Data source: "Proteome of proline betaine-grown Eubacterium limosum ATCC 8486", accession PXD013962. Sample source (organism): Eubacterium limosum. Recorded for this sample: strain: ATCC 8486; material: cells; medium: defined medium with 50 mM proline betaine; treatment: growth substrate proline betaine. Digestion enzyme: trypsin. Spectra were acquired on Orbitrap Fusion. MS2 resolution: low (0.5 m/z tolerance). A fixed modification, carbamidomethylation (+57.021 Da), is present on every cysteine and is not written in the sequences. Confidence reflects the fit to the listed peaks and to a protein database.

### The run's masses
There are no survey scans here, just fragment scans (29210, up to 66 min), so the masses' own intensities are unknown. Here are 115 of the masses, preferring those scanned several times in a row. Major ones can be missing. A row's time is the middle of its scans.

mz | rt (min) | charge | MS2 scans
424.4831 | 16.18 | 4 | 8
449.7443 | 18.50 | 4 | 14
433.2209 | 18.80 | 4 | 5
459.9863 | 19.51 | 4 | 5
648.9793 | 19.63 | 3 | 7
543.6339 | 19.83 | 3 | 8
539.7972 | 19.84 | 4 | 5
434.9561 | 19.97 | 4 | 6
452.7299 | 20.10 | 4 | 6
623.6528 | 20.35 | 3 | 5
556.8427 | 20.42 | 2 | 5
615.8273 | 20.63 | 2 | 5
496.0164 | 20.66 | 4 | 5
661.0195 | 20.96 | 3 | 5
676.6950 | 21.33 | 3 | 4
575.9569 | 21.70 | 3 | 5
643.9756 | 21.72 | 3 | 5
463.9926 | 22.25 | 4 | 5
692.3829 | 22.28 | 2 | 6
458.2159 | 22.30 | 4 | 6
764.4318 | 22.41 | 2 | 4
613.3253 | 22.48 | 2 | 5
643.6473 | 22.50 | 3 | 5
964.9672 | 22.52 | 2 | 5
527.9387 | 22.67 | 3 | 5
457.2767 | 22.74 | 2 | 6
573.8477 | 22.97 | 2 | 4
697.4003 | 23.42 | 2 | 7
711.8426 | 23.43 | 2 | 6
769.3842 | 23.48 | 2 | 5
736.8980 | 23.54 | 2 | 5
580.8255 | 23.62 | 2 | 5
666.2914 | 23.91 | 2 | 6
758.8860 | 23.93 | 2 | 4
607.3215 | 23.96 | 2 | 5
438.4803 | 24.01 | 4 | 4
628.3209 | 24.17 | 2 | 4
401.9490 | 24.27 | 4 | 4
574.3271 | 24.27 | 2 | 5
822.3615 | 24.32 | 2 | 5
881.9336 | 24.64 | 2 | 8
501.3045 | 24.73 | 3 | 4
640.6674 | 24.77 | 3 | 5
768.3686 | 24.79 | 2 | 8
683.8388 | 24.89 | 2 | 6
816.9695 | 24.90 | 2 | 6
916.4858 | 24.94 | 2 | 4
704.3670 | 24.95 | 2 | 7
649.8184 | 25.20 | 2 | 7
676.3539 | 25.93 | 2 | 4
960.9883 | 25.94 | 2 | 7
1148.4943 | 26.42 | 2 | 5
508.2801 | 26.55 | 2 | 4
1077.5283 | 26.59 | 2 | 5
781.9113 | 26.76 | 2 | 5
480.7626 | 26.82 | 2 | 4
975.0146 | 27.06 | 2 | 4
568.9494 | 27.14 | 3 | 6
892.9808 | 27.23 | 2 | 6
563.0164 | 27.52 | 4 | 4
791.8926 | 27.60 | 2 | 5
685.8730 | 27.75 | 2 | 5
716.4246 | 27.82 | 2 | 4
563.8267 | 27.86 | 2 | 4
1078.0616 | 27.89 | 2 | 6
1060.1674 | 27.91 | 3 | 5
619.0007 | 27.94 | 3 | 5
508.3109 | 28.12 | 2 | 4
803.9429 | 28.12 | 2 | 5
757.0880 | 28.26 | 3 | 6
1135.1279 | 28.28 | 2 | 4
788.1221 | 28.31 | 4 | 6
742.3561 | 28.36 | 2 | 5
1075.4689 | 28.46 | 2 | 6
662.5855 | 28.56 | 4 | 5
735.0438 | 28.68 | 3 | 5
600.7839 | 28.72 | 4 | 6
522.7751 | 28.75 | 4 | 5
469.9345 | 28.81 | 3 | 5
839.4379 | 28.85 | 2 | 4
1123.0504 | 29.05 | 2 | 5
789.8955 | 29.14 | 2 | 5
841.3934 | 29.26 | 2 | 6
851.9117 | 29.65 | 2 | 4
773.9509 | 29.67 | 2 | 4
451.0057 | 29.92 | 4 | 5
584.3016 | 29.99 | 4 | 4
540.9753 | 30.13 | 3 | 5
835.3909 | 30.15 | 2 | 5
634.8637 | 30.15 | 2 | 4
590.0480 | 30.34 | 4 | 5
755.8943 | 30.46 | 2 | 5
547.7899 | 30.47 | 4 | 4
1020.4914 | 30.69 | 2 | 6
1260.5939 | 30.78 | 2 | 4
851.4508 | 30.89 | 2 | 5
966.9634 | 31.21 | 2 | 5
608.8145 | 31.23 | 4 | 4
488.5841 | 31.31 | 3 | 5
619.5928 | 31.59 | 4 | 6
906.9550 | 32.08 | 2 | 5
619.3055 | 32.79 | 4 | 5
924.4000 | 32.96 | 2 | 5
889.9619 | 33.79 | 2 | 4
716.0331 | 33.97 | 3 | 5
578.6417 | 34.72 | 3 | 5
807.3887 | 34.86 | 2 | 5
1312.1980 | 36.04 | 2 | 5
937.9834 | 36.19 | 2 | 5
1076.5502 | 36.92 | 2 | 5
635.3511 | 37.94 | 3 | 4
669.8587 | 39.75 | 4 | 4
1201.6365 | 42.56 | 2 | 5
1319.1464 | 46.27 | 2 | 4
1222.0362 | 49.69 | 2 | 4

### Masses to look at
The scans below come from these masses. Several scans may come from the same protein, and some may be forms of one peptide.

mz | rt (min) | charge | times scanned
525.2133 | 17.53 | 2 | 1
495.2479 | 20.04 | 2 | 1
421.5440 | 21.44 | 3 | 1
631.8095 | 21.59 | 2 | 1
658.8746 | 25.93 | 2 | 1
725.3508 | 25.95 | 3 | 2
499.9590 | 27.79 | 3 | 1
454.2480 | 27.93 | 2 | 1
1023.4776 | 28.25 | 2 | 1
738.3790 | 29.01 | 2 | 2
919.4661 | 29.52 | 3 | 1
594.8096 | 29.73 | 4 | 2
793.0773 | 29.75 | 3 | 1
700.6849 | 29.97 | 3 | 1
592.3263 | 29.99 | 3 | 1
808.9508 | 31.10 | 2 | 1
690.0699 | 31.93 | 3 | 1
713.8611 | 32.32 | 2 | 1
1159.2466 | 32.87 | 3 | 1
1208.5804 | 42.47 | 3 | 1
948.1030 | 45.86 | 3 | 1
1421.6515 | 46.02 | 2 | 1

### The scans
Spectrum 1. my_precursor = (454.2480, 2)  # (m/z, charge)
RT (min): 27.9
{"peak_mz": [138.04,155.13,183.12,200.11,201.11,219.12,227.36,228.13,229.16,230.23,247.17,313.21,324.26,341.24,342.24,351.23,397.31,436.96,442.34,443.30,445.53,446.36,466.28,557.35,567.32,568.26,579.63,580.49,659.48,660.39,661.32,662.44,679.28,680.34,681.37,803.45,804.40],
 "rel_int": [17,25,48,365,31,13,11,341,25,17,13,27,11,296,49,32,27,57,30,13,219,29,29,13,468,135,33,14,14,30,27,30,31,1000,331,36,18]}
Explained peaks: y(3) +FGK (351.23); y(4) +D (466.28); y(5) +T (567.32); y(6) +I (680.34); y(7)^2 +L (397.31); b(2) +NL (228.13); b(3) +I (341.24); b(4) +T (442.34); b(5) +D (557.35); y(6)-18 (662.44); a(2) (200.11); a(3) (313.21); parent-18^2 (445.53); y(5) M+1 (568.26); y(6) M+1 (681.37)
Rank 1: NLITDFGK [almost certain]

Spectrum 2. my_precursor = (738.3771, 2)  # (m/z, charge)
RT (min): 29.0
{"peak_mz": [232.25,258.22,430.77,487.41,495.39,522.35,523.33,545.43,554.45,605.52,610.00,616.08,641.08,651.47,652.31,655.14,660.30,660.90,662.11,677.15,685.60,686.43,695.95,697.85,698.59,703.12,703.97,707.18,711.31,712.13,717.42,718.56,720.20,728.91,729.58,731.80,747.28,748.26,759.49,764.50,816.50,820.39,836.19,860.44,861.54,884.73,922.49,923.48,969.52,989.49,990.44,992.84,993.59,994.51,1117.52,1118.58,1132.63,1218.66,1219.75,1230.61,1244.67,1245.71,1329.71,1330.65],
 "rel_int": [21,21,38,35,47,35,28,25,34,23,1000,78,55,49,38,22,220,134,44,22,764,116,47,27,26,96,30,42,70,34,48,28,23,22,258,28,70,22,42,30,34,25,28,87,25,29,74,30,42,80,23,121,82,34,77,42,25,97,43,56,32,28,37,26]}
Explained peaks: y(2) +GR (232.25); y(5) +DVV (545.43); y(6) +D (660.30); y(7) +V (759.49); y(8) +Y (922.49); y(11) +PQA (1218.66); y(11)^2 (610.00); b(3) +GVT (258.22); b(6) +PQA (554.45); b(7) +Y (717.42); b(8) +V (816.50); b(12) (1244.67); parent-18^2 (729.58); b(7) M+1 (718.56); y(8) M+1 (923.48); y(11) M+1 (1219.75); b(12) M+1 (1245.71)
Rank 1: GVTPQAYVDDVVGR [almost certain]

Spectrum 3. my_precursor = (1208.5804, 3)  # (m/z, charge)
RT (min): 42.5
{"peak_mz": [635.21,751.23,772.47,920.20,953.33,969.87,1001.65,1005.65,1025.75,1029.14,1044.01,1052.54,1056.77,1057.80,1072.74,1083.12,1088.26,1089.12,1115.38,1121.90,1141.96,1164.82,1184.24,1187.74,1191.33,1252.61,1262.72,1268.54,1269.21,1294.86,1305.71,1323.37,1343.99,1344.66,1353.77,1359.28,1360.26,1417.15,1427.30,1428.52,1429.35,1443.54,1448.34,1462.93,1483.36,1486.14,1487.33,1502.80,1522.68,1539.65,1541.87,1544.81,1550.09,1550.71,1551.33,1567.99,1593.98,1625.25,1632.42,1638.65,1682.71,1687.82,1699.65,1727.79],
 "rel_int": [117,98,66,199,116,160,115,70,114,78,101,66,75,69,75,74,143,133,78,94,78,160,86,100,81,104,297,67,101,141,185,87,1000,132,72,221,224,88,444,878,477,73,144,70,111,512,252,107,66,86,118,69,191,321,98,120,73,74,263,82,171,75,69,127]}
Explained peaks: y(7) (772.47); y(9) +ND (1001.65); y(10) +A (1072.74); y(14) (1502.80); y(18)^2 (969.87); y(20)^2 +LL (1083.12); y(24)^2 (1343.99); y(26)^2 +GI (1428.52); y(27)^2 +D (1486.14); y(29)^2 +GA (1550.71); y(30)^3 +Y (1088.26); y(31)^2 +T (1682.71); b(12) (1344.66); b(27)^2 (1483.36); b(30)^2 +GNL (1625.25); b(6)-18 (635.21); b(19)-18^2 (1052.54); b(25)-18^2 (1360.26)
Rank 1: EMTYGADGIYNEDLLVSHIN[Deamidated]SDLANDLGNLLSR [more likely than not]

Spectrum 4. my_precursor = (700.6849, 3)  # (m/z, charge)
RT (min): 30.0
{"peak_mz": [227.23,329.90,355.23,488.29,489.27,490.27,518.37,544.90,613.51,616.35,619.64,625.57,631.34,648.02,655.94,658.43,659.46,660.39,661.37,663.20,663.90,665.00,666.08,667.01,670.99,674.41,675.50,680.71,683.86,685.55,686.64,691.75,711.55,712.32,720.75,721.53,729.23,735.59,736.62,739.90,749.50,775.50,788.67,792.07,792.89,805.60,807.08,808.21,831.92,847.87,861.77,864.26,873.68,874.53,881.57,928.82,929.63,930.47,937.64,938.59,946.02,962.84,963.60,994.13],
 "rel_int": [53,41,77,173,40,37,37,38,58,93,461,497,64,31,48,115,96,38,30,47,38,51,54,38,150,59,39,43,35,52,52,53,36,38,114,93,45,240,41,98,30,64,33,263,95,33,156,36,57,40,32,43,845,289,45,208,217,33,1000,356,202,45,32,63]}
Explained peaks: y(4) (488.29); y(5) +Q (616.35); y(9)^2 (544.90); y(11)^2 +DH (670.99); y(12)^2 +E (735.59); y(13)^2 +I (792.07); y(14)^2 +Y (873.68); y(15)^2 +Q (937.64); y(15)^3 (625.57); y(16)^2 +L (994.13); b(2) +LL (227.23); b(3) +Q (355.23); b(4) +Y (518.37); b(5) +I (631.34); b(13)^2 (807.08); y(4) M+1 (489.27)
Rank 1: LLQYIEDHPDFIQPESR [almost certain]

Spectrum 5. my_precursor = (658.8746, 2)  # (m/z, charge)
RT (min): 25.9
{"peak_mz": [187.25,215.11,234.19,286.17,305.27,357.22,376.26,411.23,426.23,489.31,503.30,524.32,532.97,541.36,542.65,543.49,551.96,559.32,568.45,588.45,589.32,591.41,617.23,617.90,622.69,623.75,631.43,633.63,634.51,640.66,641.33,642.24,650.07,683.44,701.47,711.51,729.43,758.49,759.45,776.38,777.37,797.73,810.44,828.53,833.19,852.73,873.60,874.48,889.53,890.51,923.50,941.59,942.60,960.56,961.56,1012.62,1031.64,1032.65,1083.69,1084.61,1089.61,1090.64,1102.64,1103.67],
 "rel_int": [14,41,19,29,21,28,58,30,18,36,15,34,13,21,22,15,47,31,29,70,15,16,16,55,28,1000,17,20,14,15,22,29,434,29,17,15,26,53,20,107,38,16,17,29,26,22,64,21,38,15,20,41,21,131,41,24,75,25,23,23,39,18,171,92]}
Explained peaks: y(2) +SK (234.19); y(3) +A (305.27); y(4) +A (376.26); y(5) +I (489.31); y(6) +V (588.45); y(8) +GI (758.49); y(9) +D (873.60); y(10) +S (960.56); y(11) +A (1031.64); y(12) +A (1102.64); y(12)^2 (551.96); b(2) +TL (215.11); b(3) +A (286.17); b(4) +A (357.22); b(6) +SD (559.32); b(8) +GI (729.43); b(9) +V (828.53); b(10) +I (941.59); b(11) +A (1012.62); b(12) +A (1083.69); y(7)-18 (683.44); y(12)-18 (1084.61); b(6)-18 (541.36); b(9)-18 (810.44); b(10)-18 (923.50); parent-18^2 (650.07); y(6) M+1 (589.32); y(8) M+1 (759.45); y(9) M+1 (874.48); y(10) M+1 (961.56); y(11) M+1 (1032.65); y(12) M+1 (1103.67)
Rank 1: TLAASDGIVIAASK [almost certain]

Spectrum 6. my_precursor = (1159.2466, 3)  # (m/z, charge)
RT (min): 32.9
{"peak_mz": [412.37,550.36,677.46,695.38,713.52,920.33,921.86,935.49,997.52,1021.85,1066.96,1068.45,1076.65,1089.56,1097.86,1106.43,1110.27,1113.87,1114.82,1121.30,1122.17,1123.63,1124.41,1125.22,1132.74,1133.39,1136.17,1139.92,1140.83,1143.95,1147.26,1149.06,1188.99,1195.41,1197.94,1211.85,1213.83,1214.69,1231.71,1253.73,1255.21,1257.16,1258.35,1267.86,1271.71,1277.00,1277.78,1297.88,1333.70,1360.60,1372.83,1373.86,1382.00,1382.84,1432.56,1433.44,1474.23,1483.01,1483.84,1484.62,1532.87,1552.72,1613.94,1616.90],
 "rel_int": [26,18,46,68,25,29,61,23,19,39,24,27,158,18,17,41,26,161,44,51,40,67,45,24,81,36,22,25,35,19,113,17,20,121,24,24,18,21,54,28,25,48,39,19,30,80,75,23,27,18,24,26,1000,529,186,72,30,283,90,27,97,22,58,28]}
Explained peaks: y(17)^2 (935.49); y(21)^2 (1113.87); y(22)^2 +Y (1195.41); y(23)^2 +Y (1277.00); y(25)^2 +PI (1382.00); y(27)^2 +TT (1483.01); y(29)^2 +YV (1613.94); y(29)^3 (1076.65); b(3) +TFY (412.37); b(6) +VTT (713.52); b(20)^2 (1132.74); b(6)-18 (695.38); b(9)-18 (1068.45); b(10)-18 (1231.71); y(26)^2 or y(13)-17 (1432.56)
Rank 1: TFYVTTPIYYPSGDLHIGHTYTTVAADTLTR via the M+1 peak [highly likely]

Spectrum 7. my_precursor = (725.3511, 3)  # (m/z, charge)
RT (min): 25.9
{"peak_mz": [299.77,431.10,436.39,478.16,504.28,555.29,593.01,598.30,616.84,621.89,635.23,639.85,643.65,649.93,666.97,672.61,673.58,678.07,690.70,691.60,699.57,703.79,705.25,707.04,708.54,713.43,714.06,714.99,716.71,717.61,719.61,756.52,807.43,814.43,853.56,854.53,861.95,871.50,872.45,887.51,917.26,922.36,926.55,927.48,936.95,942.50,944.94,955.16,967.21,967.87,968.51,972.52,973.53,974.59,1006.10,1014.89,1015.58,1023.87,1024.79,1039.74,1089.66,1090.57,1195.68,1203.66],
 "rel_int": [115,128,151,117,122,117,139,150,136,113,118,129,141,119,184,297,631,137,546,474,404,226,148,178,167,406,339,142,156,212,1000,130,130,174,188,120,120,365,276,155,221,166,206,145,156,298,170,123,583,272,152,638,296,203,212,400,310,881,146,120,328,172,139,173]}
Explained peaks: y(5) (598.30); y(5)^2 (299.77); y(6) +D (713.43); y(7) +T (814.43); y(8) +G (871.50); y(8)^2 (436.39); y(9) +T (972.52); y(11)^2 +FL (616.84); y(17)^2 (967.21); y(18)^2 +L (1023.87); b(8) (942.50); b(9) +F (1089.66); b(16)^2 (922.36); b(18)^2 +GQ (1014.89); b(15)^2 or y(8)-18 (853.56); parent-18^3 (719.61); y(9) M+1 (973.53); b(9) M+1 (1090.57)
Rank 1: KLTGYDTYFLTGTDEHGQK [almost certain]

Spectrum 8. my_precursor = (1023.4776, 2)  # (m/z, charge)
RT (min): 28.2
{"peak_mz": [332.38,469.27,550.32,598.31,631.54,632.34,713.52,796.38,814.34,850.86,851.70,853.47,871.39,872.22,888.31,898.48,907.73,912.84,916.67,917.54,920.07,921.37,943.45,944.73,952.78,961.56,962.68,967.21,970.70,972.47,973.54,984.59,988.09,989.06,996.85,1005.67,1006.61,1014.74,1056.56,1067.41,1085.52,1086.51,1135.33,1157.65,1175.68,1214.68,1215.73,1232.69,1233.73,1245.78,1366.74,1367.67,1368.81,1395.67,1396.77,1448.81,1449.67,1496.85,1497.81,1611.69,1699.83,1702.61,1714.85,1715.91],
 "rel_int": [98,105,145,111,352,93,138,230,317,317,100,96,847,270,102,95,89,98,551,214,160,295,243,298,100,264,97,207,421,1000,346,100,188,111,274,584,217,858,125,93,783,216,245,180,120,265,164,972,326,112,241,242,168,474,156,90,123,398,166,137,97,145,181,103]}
Compared with scan 7, the neutral mass is about 128.09 Da lighter. Recurring here: scan 7's y(5), y(6), y(8), y(9) and y(17)^2. Moved by the same mass: scan 7's b(9) to 961.56 (b(8) here).
Explained peaks: y(3) +GQK (332.38); y(4) +H (469.27); y(5) +E (598.31); y(6) +D (713.52); y(8) +GT (871.39); y(9) +T (972.47); y(10) +L (1085.52); y(11) +F (1232.69); y(12) +Y (1395.67); y(13) +T (1496.85); y(14) +D (1611.69); y(16)^2 +GY (916.67); y(17)^2 +T (967.21); b(5) (550.32); b(8) +TYF (961.56); b(10) +LT (1175.68); b(13) +GTD (1448.81); b(15) +EH (1714.85); y(8)-18 (853.47); b(8)-18 (943.45); b(9)-18 (1056.56); b(10)-18 (1157.65); b(7)-18 or y(7)-18 (796.38); y(7) or b(7) (814.34); b(11)-18 or y(11)-18 (1214.68); parent-18^2 (1014.74); y(8) M+1 (872.22); b(8) M+1 (962.68); y(9) M+1 (973.54); y(10) M+1 (1086.51); y(11) M+1 (1233.73); y(12) M+1 (1396.77); y(13) M+1 (1497.81); b(15) M+1 (1715.91)
Rank 1: LTGYDTYFLTGTDEHGQK [almost certain]

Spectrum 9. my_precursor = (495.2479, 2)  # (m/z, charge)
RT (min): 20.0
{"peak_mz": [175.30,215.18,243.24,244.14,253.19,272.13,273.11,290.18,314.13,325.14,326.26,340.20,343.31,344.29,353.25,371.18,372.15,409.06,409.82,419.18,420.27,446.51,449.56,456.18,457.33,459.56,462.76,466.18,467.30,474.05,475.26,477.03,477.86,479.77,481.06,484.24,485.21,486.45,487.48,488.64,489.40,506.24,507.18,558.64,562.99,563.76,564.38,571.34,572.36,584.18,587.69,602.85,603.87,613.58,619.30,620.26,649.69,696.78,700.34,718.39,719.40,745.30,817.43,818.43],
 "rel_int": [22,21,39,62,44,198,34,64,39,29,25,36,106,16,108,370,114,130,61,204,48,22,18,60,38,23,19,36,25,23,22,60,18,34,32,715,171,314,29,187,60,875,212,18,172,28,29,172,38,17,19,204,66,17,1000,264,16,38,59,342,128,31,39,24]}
Explained peaks: y(2) +DR (290.18); y(3) +E (419.18); y(4) +S (506.24); y(5) +I (619.30); y(6) +V (718.39); y(7) +V (817.43); b(3) +GDV (272.13); b(4) +V (371.18); b(5) +I (484.24); b(6) +S (571.34); b(4)-18 (353.25); b(5)-18 (466.18); a(3) (244.14); parent-18^2 (486.45); b(4) M+1 (372.15); y(3) M+1 (420.27); b(5) M+1 (485.21); y(4) M+1 (507.18); b(6) M+1 (572.36); y(5) M+1 (620.26); y(6) M+1 (719.40); y(7) M+1 (818.43)
Rank 1: GDVVISEDR [almost certain]

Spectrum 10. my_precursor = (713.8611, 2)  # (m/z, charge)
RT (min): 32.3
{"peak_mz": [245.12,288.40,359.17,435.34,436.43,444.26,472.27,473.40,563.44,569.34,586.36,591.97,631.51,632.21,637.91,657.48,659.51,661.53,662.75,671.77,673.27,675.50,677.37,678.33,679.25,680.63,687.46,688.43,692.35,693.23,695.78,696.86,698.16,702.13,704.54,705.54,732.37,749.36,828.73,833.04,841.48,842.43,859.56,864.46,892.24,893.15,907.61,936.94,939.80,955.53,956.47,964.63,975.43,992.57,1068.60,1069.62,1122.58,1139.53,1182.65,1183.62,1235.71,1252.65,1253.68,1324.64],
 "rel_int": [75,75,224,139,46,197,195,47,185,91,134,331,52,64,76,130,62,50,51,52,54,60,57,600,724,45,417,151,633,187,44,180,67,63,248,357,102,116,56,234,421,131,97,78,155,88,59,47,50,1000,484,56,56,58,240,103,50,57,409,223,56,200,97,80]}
Explained peaks: y(2) +IR (288.40); y(3) +F (435.34); y(4) +Q (563.44); y(5) +D (678.33); y(6) +Y (841.48); y(7) +N (955.53); y(8) +I (1068.60); y(9) +N (1182.65); y(9)^2 (591.97); y(10)^2 +M (657.48); b(2) +LM (245.12); b(3) +N (359.17); b(4) +I (472.27); b(5) +N (586.36); b(6) +Y (749.36); b(7) +D (864.46); b(8) +Q (992.57); b(9) +F (1139.53); b(10) +I (1252.65); y(5)-17 (661.53); b(5)-17 (569.34); b(6)-17 (732.37); b(8)-17 (975.43); b(9)-17 (1122.58); b(10)-17 (1235.71); a(4) (444.26); y(3) M+1 (436.43); b(4) M+1 (473.40); y(6) M+1 (842.43); y(7) M+1 (956.47); y(8) M+1 (1069.62); y(9) M+1 (1183.62); b(10) M+1 (1253.68)
Rank 1: LMNINYDQFIR [almost certain]

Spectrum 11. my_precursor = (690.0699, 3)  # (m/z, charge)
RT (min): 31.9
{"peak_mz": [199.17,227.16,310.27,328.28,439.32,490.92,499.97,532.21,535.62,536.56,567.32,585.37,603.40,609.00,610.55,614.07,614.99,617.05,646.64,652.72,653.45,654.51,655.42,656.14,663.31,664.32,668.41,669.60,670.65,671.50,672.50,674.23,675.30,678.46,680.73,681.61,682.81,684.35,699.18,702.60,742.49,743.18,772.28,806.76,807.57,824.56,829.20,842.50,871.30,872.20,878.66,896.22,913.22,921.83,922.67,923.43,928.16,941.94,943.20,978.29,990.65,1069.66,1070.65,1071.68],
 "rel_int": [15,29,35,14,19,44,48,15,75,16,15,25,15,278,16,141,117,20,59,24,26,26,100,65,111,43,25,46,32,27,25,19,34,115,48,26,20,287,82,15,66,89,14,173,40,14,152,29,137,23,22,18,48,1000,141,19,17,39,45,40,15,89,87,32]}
Explained peaks: y(11)^2 (614.07); y(13)^2 +GI (699.18); y(14)^2 +S (742.49); y(15)^2 +Q (806.76); y(16)^2 +E (871.30); y(17)^2 +T (921.83); y(18)^2 +L (978.29); b(2) +LL (227.16); b(5) +TEQ (585.37); b(8) +SGI (842.50); b(9)^2 +R (499.97); b(3)-18 (310.27); b(6)-17 (655.42)
Rank 1: LLTEQSGIRPASLSELIIK [almost certain]

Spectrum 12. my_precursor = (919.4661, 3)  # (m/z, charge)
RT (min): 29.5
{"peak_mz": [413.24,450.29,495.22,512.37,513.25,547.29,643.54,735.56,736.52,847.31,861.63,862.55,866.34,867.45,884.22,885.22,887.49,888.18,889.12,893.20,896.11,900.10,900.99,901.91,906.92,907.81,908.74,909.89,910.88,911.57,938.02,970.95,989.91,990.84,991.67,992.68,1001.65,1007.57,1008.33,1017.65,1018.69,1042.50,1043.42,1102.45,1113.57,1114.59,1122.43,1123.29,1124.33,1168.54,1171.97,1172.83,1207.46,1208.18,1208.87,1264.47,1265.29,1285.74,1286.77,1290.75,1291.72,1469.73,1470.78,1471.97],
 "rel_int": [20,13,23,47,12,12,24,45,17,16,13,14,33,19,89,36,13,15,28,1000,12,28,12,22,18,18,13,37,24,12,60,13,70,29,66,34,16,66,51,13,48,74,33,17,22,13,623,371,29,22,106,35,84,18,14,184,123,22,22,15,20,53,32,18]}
Explained peaks: y(13) (1469.73); y(13)^2 (735.56); y(20)^2 (1122.43); y(21)^2 +V (1171.97); y(22)^2 +A (1207.46); y(23)^2 +N (1264.47); b(4) (413.24); b(5) +V (512.37); b(12) (1285.74); b(12)^2 (643.54); b(5)-17 (495.22); b(5) M+1 (513.25); b(12) M+1 (1286.77); y(13) M+1 (1470.78)
Rank 1: NLNAVPMGFVEISHTDETPALENKK via the M+2 peak [highly likely]

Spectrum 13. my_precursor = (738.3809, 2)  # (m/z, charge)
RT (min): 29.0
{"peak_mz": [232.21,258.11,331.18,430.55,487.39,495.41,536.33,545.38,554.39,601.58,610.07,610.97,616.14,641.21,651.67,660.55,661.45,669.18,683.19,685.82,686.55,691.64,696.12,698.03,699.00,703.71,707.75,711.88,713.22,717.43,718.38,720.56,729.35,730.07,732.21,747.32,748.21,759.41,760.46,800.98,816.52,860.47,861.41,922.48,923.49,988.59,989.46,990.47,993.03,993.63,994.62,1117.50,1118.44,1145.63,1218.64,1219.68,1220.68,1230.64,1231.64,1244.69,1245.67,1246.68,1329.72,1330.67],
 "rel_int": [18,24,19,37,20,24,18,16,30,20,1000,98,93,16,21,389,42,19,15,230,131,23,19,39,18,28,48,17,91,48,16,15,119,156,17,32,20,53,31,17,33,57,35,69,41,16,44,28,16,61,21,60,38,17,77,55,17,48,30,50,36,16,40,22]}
Same precursor as scan 2 and at about the same time. Shared peaks include scan 2's b(8), b(12), y(2), y(5), y(7), y(8), y(11) and y(11)^2.
Explained peaks: y(2) +GR (232.21); y(5) +DVV (545.38); y(7) +VD (759.41); y(8) +Y (922.48); y(9) +A (993.63); y(11) +PQ (1218.64); y(11)^2 (610.07); b(3) +GVT (258.11); b(6) +PQA (554.39); b(7) +Y (717.43); b(8) +V (816.52); b(11) +DDV (1145.63); b(12) +V (1244.69); b(6)-18 (536.33); y(12)^2 or y(6) (660.55); parent-18^2 (729.35); b(7) M+1 (718.38); y(7) M+1 (760.46); y(8) M+1 (923.49); y(9) M+1 (994.62); y(11) M+1 (1219.68); b(12) M+1 (1245.67)
Rank 1: GVTPQAYVDDVVGR [almost certain]

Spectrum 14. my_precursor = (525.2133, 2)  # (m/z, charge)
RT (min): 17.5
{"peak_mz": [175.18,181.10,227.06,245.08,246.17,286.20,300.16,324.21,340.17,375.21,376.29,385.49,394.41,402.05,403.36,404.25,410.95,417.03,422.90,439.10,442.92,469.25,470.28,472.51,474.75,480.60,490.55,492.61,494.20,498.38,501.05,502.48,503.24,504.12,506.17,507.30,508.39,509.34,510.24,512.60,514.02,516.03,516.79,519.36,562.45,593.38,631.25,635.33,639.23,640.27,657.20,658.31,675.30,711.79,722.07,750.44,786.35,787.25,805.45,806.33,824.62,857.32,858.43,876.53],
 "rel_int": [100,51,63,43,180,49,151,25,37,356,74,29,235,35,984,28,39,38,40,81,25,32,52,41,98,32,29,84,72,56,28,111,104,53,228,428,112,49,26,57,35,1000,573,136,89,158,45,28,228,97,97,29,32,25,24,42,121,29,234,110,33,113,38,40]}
Explained peaks: y(1) +R (175.18); y(2) +A (246.17); y(3) +E (375.21); y(4) +M (506.17); y(5) +S (593.38); y(7) +PD (805.45); y(7)^2 (403.36); b(2) +ED (245.08); b(6) (675.30); b(2)-18 (227.06); b(3)-18 (324.21); b(4)-18 (439.10); b(6)-18 (657.20); b(7)-18 (786.35); b(8)-18 (857.32); parent-18^2 (516.03); y(3) M+1 (376.29); b(6)-18 M+1 (658.31); b(7)-18 M+1 (787.25); y(7) M+1 (806.33); b(8)-18 M+1 (858.43)
Rank 1: EDPDSMEAR [highly likely]

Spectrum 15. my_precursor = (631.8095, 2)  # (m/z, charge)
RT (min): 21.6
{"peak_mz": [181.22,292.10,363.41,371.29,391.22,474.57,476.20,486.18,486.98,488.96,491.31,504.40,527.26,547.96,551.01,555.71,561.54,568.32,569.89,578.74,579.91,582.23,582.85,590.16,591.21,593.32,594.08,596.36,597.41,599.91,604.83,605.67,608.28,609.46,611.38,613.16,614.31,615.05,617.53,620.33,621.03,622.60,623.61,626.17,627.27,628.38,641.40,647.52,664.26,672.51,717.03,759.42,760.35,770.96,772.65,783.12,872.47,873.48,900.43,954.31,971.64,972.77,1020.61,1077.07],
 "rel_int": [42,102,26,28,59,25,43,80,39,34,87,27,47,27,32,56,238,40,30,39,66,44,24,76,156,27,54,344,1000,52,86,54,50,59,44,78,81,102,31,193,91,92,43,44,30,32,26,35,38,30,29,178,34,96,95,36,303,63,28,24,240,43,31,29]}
Explained peaks: y(4) (491.31); y(5) +H (628.38); y(6) +M (759.42); y(7) +L (872.47); y(8) +V (971.64); b(2) +YQ (292.10); b(3) +V (391.22); b(4) +L (504.40); b(7) +MHQ (900.43); y(5)-17 (611.38); y(6) M+1 (760.35); y(7) M+1 (873.48); y(8) M+1 (972.77)
Rank 1: YQVLMHQGMR [almost certain]

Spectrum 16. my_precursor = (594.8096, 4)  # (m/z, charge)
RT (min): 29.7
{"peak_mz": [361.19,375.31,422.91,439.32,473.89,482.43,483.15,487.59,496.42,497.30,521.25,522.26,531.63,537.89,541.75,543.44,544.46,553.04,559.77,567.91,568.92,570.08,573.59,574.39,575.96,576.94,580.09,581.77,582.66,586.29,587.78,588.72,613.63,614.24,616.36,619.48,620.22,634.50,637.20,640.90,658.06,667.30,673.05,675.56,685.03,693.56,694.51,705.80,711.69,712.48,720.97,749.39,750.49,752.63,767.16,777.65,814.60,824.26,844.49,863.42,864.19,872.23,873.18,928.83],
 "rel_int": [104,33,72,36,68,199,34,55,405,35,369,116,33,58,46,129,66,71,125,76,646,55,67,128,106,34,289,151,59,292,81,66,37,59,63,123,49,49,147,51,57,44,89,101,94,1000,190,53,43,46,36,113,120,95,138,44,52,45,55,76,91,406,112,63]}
Explained peaks: y(3) +VSR (361.19); y(4) +C (521.25); y(6) +DL (749.39); y(11)^2 (637.20); y(12)^2 +I (693.56); y(13)^2 +F (767.16); y(15)^3 +NN (587.78); b(7) (844.49); b(8)^2 +F (496.42); b(13)^2 (750.49); b(15)^2 +QD (872.23); b(15)^3 or y(15)-18^3 (581.77); b(16)^3 or y(16)-18^3 (619.48); y(4) M+1 (522.26)
Rank 1: KNEMINNFIKPGLQDLCVSR [almost certain]

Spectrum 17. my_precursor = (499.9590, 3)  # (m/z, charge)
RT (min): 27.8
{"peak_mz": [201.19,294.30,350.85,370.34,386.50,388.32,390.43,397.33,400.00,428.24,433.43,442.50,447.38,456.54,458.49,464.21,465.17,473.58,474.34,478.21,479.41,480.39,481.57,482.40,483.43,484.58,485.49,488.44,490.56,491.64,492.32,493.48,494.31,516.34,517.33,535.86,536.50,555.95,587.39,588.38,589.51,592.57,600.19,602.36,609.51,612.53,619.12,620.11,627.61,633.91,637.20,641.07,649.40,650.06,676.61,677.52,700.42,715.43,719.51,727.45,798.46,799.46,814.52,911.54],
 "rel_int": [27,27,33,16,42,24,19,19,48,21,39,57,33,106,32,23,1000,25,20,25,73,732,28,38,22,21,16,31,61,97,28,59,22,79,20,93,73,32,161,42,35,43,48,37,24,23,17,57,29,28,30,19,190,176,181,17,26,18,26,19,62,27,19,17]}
Explained peaks: y(3) +QIK (388.32); y(4) +Q (516.34); y(5) +A (587.39); y(6) +L (700.42); y(7)^2 +A (386.50); y(12)^2 (650.06); b(6) (612.53); b(7) +D (727.45); b(8) +A (798.46); b(9) +L (911.54); b(9)^2 (456.54); b(10)^2 or y(9)-18^2 (491.64); b(13)^2 or y(13)-18^2 (676.61); y(4) M+1 (517.33); y(5) M+1 (588.38); b(8) M+1 (799.46)
Rank 1: KAVAELDALAQQIK [almost certain]

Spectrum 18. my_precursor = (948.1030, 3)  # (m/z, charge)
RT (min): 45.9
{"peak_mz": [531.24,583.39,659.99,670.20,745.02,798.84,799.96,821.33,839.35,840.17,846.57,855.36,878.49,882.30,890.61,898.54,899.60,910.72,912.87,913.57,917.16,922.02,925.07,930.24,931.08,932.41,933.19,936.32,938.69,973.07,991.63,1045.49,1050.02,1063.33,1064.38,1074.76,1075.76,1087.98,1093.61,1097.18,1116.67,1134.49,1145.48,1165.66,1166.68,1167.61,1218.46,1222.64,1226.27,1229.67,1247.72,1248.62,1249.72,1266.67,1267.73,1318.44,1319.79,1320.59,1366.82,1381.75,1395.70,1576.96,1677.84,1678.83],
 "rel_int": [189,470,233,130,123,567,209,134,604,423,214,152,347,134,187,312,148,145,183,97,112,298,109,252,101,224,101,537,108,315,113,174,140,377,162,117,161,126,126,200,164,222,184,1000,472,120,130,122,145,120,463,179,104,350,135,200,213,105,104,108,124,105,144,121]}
Explained peaks: y(5) (670.20); y(7) +VE (898.54); y(10) +PGI (1165.66); y(10)^2 (583.39); y(11) +T (1266.67); y(12) +E (1395.70); y(14)^2 +AE (798.84); y(15)^2 +L (855.36); y(16)^2 +A (890.61); b(10) (1063.33); b(11) +A (1134.49); b(12) +L (1247.72); b(13)^2 +A (659.99); b(16) +EET (1677.84); b(16)^2 (839.35); b(19)^2 +PGI (973.07); b(23)^2 (1226.27); b(9)-18 (932.41); b(10)-18 (1045.49); b(12)-18 (1229.67); y(7) M+1 (899.60); b(10) M+1 (1064.38); y(10) M+1 (1166.68); b(12) M+1 (1248.62); y(11) M+1 (1267.73); b(16) M+1 (1678.83)
Rank 1: ESGDFDADLIALAEETPGIVEDYMNK [highly likely]

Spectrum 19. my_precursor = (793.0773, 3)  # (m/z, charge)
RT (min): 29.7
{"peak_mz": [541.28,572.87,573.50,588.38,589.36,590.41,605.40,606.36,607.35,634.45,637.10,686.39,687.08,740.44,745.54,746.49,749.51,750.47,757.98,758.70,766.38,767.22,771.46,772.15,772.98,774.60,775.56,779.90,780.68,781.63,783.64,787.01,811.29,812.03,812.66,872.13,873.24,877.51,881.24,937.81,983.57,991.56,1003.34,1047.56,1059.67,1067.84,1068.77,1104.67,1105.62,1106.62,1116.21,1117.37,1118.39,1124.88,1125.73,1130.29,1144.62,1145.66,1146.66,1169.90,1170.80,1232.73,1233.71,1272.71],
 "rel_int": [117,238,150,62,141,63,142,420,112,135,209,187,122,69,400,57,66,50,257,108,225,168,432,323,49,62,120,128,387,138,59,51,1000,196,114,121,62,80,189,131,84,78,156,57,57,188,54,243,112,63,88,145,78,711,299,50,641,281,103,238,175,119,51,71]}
Explained peaks: y(5) (634.45); y(6) +D (749.51); y(7) +Q (877.51); y(9) +GL (1047.56); y(10) +P (1144.62); y(10)^2 (572.87); y(11) +K (1272.71); y(11)^2 (637.10); y(15)^2 (881.24); y(16)^2 +I (937.81); y(17)^2 +M (1003.34); y(18)^2 +E (1067.84); y(19)^2 +N (1124.88); b(8) (991.56); b(9) +I (1104.67); b(10) +K (1232.73); b(15)^2 or y(15)-18^2 (872.13); parent-18^3 (787.01); b(9) M+1 (1105.62); y(10) M+1 (1145.66); b(10) M+1 (1233.71)
Rank 1: KNEMINNFIKPGLQDLCVSR via the M+1 peak [almost certain]

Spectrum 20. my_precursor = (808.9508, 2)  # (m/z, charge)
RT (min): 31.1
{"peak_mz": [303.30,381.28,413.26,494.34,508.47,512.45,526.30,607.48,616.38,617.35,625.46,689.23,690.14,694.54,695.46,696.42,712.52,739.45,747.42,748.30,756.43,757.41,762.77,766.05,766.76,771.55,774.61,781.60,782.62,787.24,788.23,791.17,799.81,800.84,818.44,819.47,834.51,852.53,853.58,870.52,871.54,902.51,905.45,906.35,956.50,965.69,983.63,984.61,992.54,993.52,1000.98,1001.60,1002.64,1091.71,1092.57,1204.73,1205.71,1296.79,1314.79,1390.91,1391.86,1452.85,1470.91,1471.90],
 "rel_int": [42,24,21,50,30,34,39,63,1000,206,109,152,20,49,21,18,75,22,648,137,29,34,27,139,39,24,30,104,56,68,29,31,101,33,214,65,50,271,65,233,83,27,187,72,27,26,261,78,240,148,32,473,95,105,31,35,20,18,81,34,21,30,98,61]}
Explained peaks: y(3) +GVK (303.30); y(6) +PDT (616.38); y(7) +M (747.42); y(8) +A (818.44); y(9) +S (905.45); y(10) +S (992.54); y(11) +V (1091.71); y(12) +L (1204.73); y(14) +SV (1390.91); b(4) (413.26); b(5) +L (526.30); b(6) +V (625.46); b(7) +S (712.52); b(9) +SA (870.52); b(10) +M (1001.60); b(13) +PDT (1314.79); b(15) +GV (1470.91); b(5)-18 (508.47); b(6)-18 (607.48); b(7)-18 (694.54); b(8)-18 (781.60); b(9)-18 (852.53); b(10)-18 (983.63); b(13)-18 (1296.79); b(15)-18 (1452.85); a(8) (771.55); parent-18^2 (799.81); y(6) M+1 (617.35); y(7) M+1 (748.30); b(8)-18 M+1 (782.62); y(8) M+1 (819.47); b(9) M+1 (871.54); y(9) M+1 (906.35); y(10) M+1 (993.52); b(10) M+1 (1002.64); y(11) M+1 (1092.57); y(12) M+1 (1205.71); y(14) M+1 (1391.86); b(15) M+1 (1471.90)
Rank 1: IISVLVSSAMPDTGVK [almost certain]

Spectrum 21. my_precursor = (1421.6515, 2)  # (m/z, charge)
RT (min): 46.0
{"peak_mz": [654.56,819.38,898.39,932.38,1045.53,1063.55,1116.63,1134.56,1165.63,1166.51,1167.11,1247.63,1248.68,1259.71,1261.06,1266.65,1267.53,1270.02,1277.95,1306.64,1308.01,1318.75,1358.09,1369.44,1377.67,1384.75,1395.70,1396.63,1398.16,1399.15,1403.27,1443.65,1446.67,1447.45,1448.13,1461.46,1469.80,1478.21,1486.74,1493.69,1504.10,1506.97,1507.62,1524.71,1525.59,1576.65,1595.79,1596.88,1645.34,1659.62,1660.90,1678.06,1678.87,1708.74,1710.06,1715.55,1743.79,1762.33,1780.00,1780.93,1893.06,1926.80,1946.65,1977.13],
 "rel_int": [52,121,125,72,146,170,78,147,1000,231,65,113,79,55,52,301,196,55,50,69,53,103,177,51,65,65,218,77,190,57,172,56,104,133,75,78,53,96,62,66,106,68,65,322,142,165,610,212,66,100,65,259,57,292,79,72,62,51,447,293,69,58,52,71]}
Same neutral mass as scan 18, at another charge and at about the same time. Recurring here: scan 18's b(10), b(11), b(12), y(7), y(10), y(11) and y(12).
Explained peaks: y(7) (898.39); y(10) +PGI (1165.63); y(11) +T (1266.65); y(12) +E (1395.70); y(13) +E (1524.71); y(14) +A (1595.79); y(15) +L (1708.74); y(16) +A (1780.00); y(17) +I (1893.06); b(10) (1063.55); b(11) +A (1134.56); b(12) +L (1247.63); b(13) +A (1318.75); b(15) +EE (1576.65); y(12)-18 (1377.67); y(13)-17 (1507.62); b(8)-18 (819.38); b(9)-18 (932.38); b(10)-18 (1045.53); b(11)-18 (1116.63); b(19)-18 (1926.80); y(10) M+1 (1166.51); y(11) M+1 (1267.53); y(12) M+1 (1396.63); y(13) M+1 (1525.59); y(14) M+1 (1596.88); y(16) M+1 (1780.93)
Rank 1: ESGDFDADLIALAEETPGIVEDYMNK [highly likely]

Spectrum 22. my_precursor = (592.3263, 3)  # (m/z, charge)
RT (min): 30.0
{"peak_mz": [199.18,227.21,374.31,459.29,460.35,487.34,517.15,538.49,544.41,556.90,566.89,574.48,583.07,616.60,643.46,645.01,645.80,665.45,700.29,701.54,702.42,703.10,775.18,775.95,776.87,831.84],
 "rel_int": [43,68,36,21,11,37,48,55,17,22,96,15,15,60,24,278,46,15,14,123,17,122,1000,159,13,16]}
Explained peaks: y(10)^2 (538.49); y(11)^2 +G (566.89); y(12)^2 +V (616.60); y(13)^2 +G (645.01); y(14)^2 +I (701.54); y(15)^2 +F (775.18); y(15)^3 (517.15); b(2) +II (227.21); b(3) +F (374.31); b(4) +I (487.34); b(5) +G (544.41); b(6) +V (643.46); a(2) (199.18); a(4) (459.29)
Rank 1: IIFIGVGGAPAYGHQFK [almost certain]

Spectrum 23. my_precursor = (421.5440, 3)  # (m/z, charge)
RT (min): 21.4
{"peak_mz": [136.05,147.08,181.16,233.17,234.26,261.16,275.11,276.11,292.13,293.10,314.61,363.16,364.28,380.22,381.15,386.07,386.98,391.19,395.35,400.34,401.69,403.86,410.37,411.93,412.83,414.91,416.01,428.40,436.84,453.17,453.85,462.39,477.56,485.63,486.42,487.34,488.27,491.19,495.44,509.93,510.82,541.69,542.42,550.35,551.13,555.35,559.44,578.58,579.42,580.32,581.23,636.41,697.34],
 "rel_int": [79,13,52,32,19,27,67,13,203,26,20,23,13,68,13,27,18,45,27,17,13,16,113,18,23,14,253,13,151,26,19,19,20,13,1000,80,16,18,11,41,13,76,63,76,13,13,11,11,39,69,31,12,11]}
Explained peaks: y(5)^2 (314.61); y(6)^2 +M (380.22); y(7)^2 +L (436.84); y(8)^2 +V (486.42); y(9)^2 +Q (550.35); b(2) +YQ (292.13); b(3) +V (391.19); b(2)-17 (275.11)
Rank 1: YQVLMHQGMR [almost certain]

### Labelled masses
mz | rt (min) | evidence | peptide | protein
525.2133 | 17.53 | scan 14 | EDPDSMEAR | DnaD domain protein (A0ABT5UVS1)
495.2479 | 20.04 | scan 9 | GDVVISEDR | DnaD domain protein (A0ABT5UVS1)
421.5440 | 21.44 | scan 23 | YQVLMHQGMR | HTH marR-type domain-containing protein (A0AAC9QU13)
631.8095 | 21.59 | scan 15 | YQVLMHQGMR | HTH marR-type domain-containing protein (A0AAC9QU13)
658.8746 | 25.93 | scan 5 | TLAASDGIVIAASK | pgsA
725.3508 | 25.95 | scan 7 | KLTGYDTYFLTGTDEHGQK | metG
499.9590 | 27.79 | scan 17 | KAVAELDALAQQIK | Flavodoxin family protein (A0AAC9QRR6)
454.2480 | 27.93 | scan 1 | NLITDFGK | pgsA
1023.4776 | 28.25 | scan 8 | LTGYDTYFLTGTDEHGQK | metG
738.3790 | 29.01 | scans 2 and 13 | GVTPQAYVDDVVGR | metG
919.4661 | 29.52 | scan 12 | NLNAVPMGFVEISHTDETPALENKK via the M+2 peak | Flavodoxin family protein (A0AAC9QRR6)
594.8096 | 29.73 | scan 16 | KNEMINNFIKPGLQDLCVSR | metG
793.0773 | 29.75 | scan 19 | KNEMINNFIKPGLQDLCVSR via the M+1 peak | metG
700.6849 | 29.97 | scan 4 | LLQYIEDHPDFIQPESR | metG
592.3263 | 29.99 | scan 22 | IIFIGVGGAPAYGHQFK | Flavodoxin family protein (A0AAC9QRR6)
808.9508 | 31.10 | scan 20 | IISVLVSSAMPDTGVK | metG
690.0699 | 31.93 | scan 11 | LLTEQSGIRPASLSELIIK | HTH marR-type domain-containing protein (A0AAC9QU13)
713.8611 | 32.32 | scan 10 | LMNINYDQFIR | metG
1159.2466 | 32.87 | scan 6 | TFYVTTPIYYPSGDLHIGHTYTTVAADTLTR via the M+1 peak | metG
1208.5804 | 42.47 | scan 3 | EMTYGADGIYNEDLLVSHIN[Deamidated]SDLANDLGNLLSR (uncertain) | metG, if the peptide is right
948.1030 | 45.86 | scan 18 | ESGDFDADLIALAEETPGIVEDYMNK | metG
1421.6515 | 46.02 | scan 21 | ESGDFDADLIALAEETPGIVEDYMNK | metG

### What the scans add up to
- Scans 1 and 5: 2 peptides of CDP-diacylglycerol--glycerol-3-phosphate 3-phosphatidyltransferase (pgsA, A0ABT5UKL8). These scans cover residues 55-62 and 106-119 of its 181 residues.
- Scans 2, 4, 6, 7, 8, 10, 13, 16, 18, 19, 20 and 21: 9 peptides of Methionine--tRNA ligase (metG, A0AAC9QRZ1). These scans cover residues 6-36, 39-57, 66-79, 86-96, 172-208, 379-404 and 456-471 of its 647 residues. Scan 3 may belong here too.
- Scans 9 and 14: 2 peptides of DnaD domain protein (PTZ04_19580, A0ABT5UVS1). These scans cover residues 123-131 and 310-318 of its 339 residues.
- Scans 11, 15 and 23: 2 peptides of HTH marR-type domain-containing protein (B2M23_09285, A0AAC9QU13). These scans cover residues 15-24 and 56-74 of its 224 residues.
- Scans 12, 17 and 22: 3 peptides of Flavodoxin family protein (B2M23_02895, A0AAC9QRR6). These scans cover residues 118-134 and 146-183 of its 185 residues.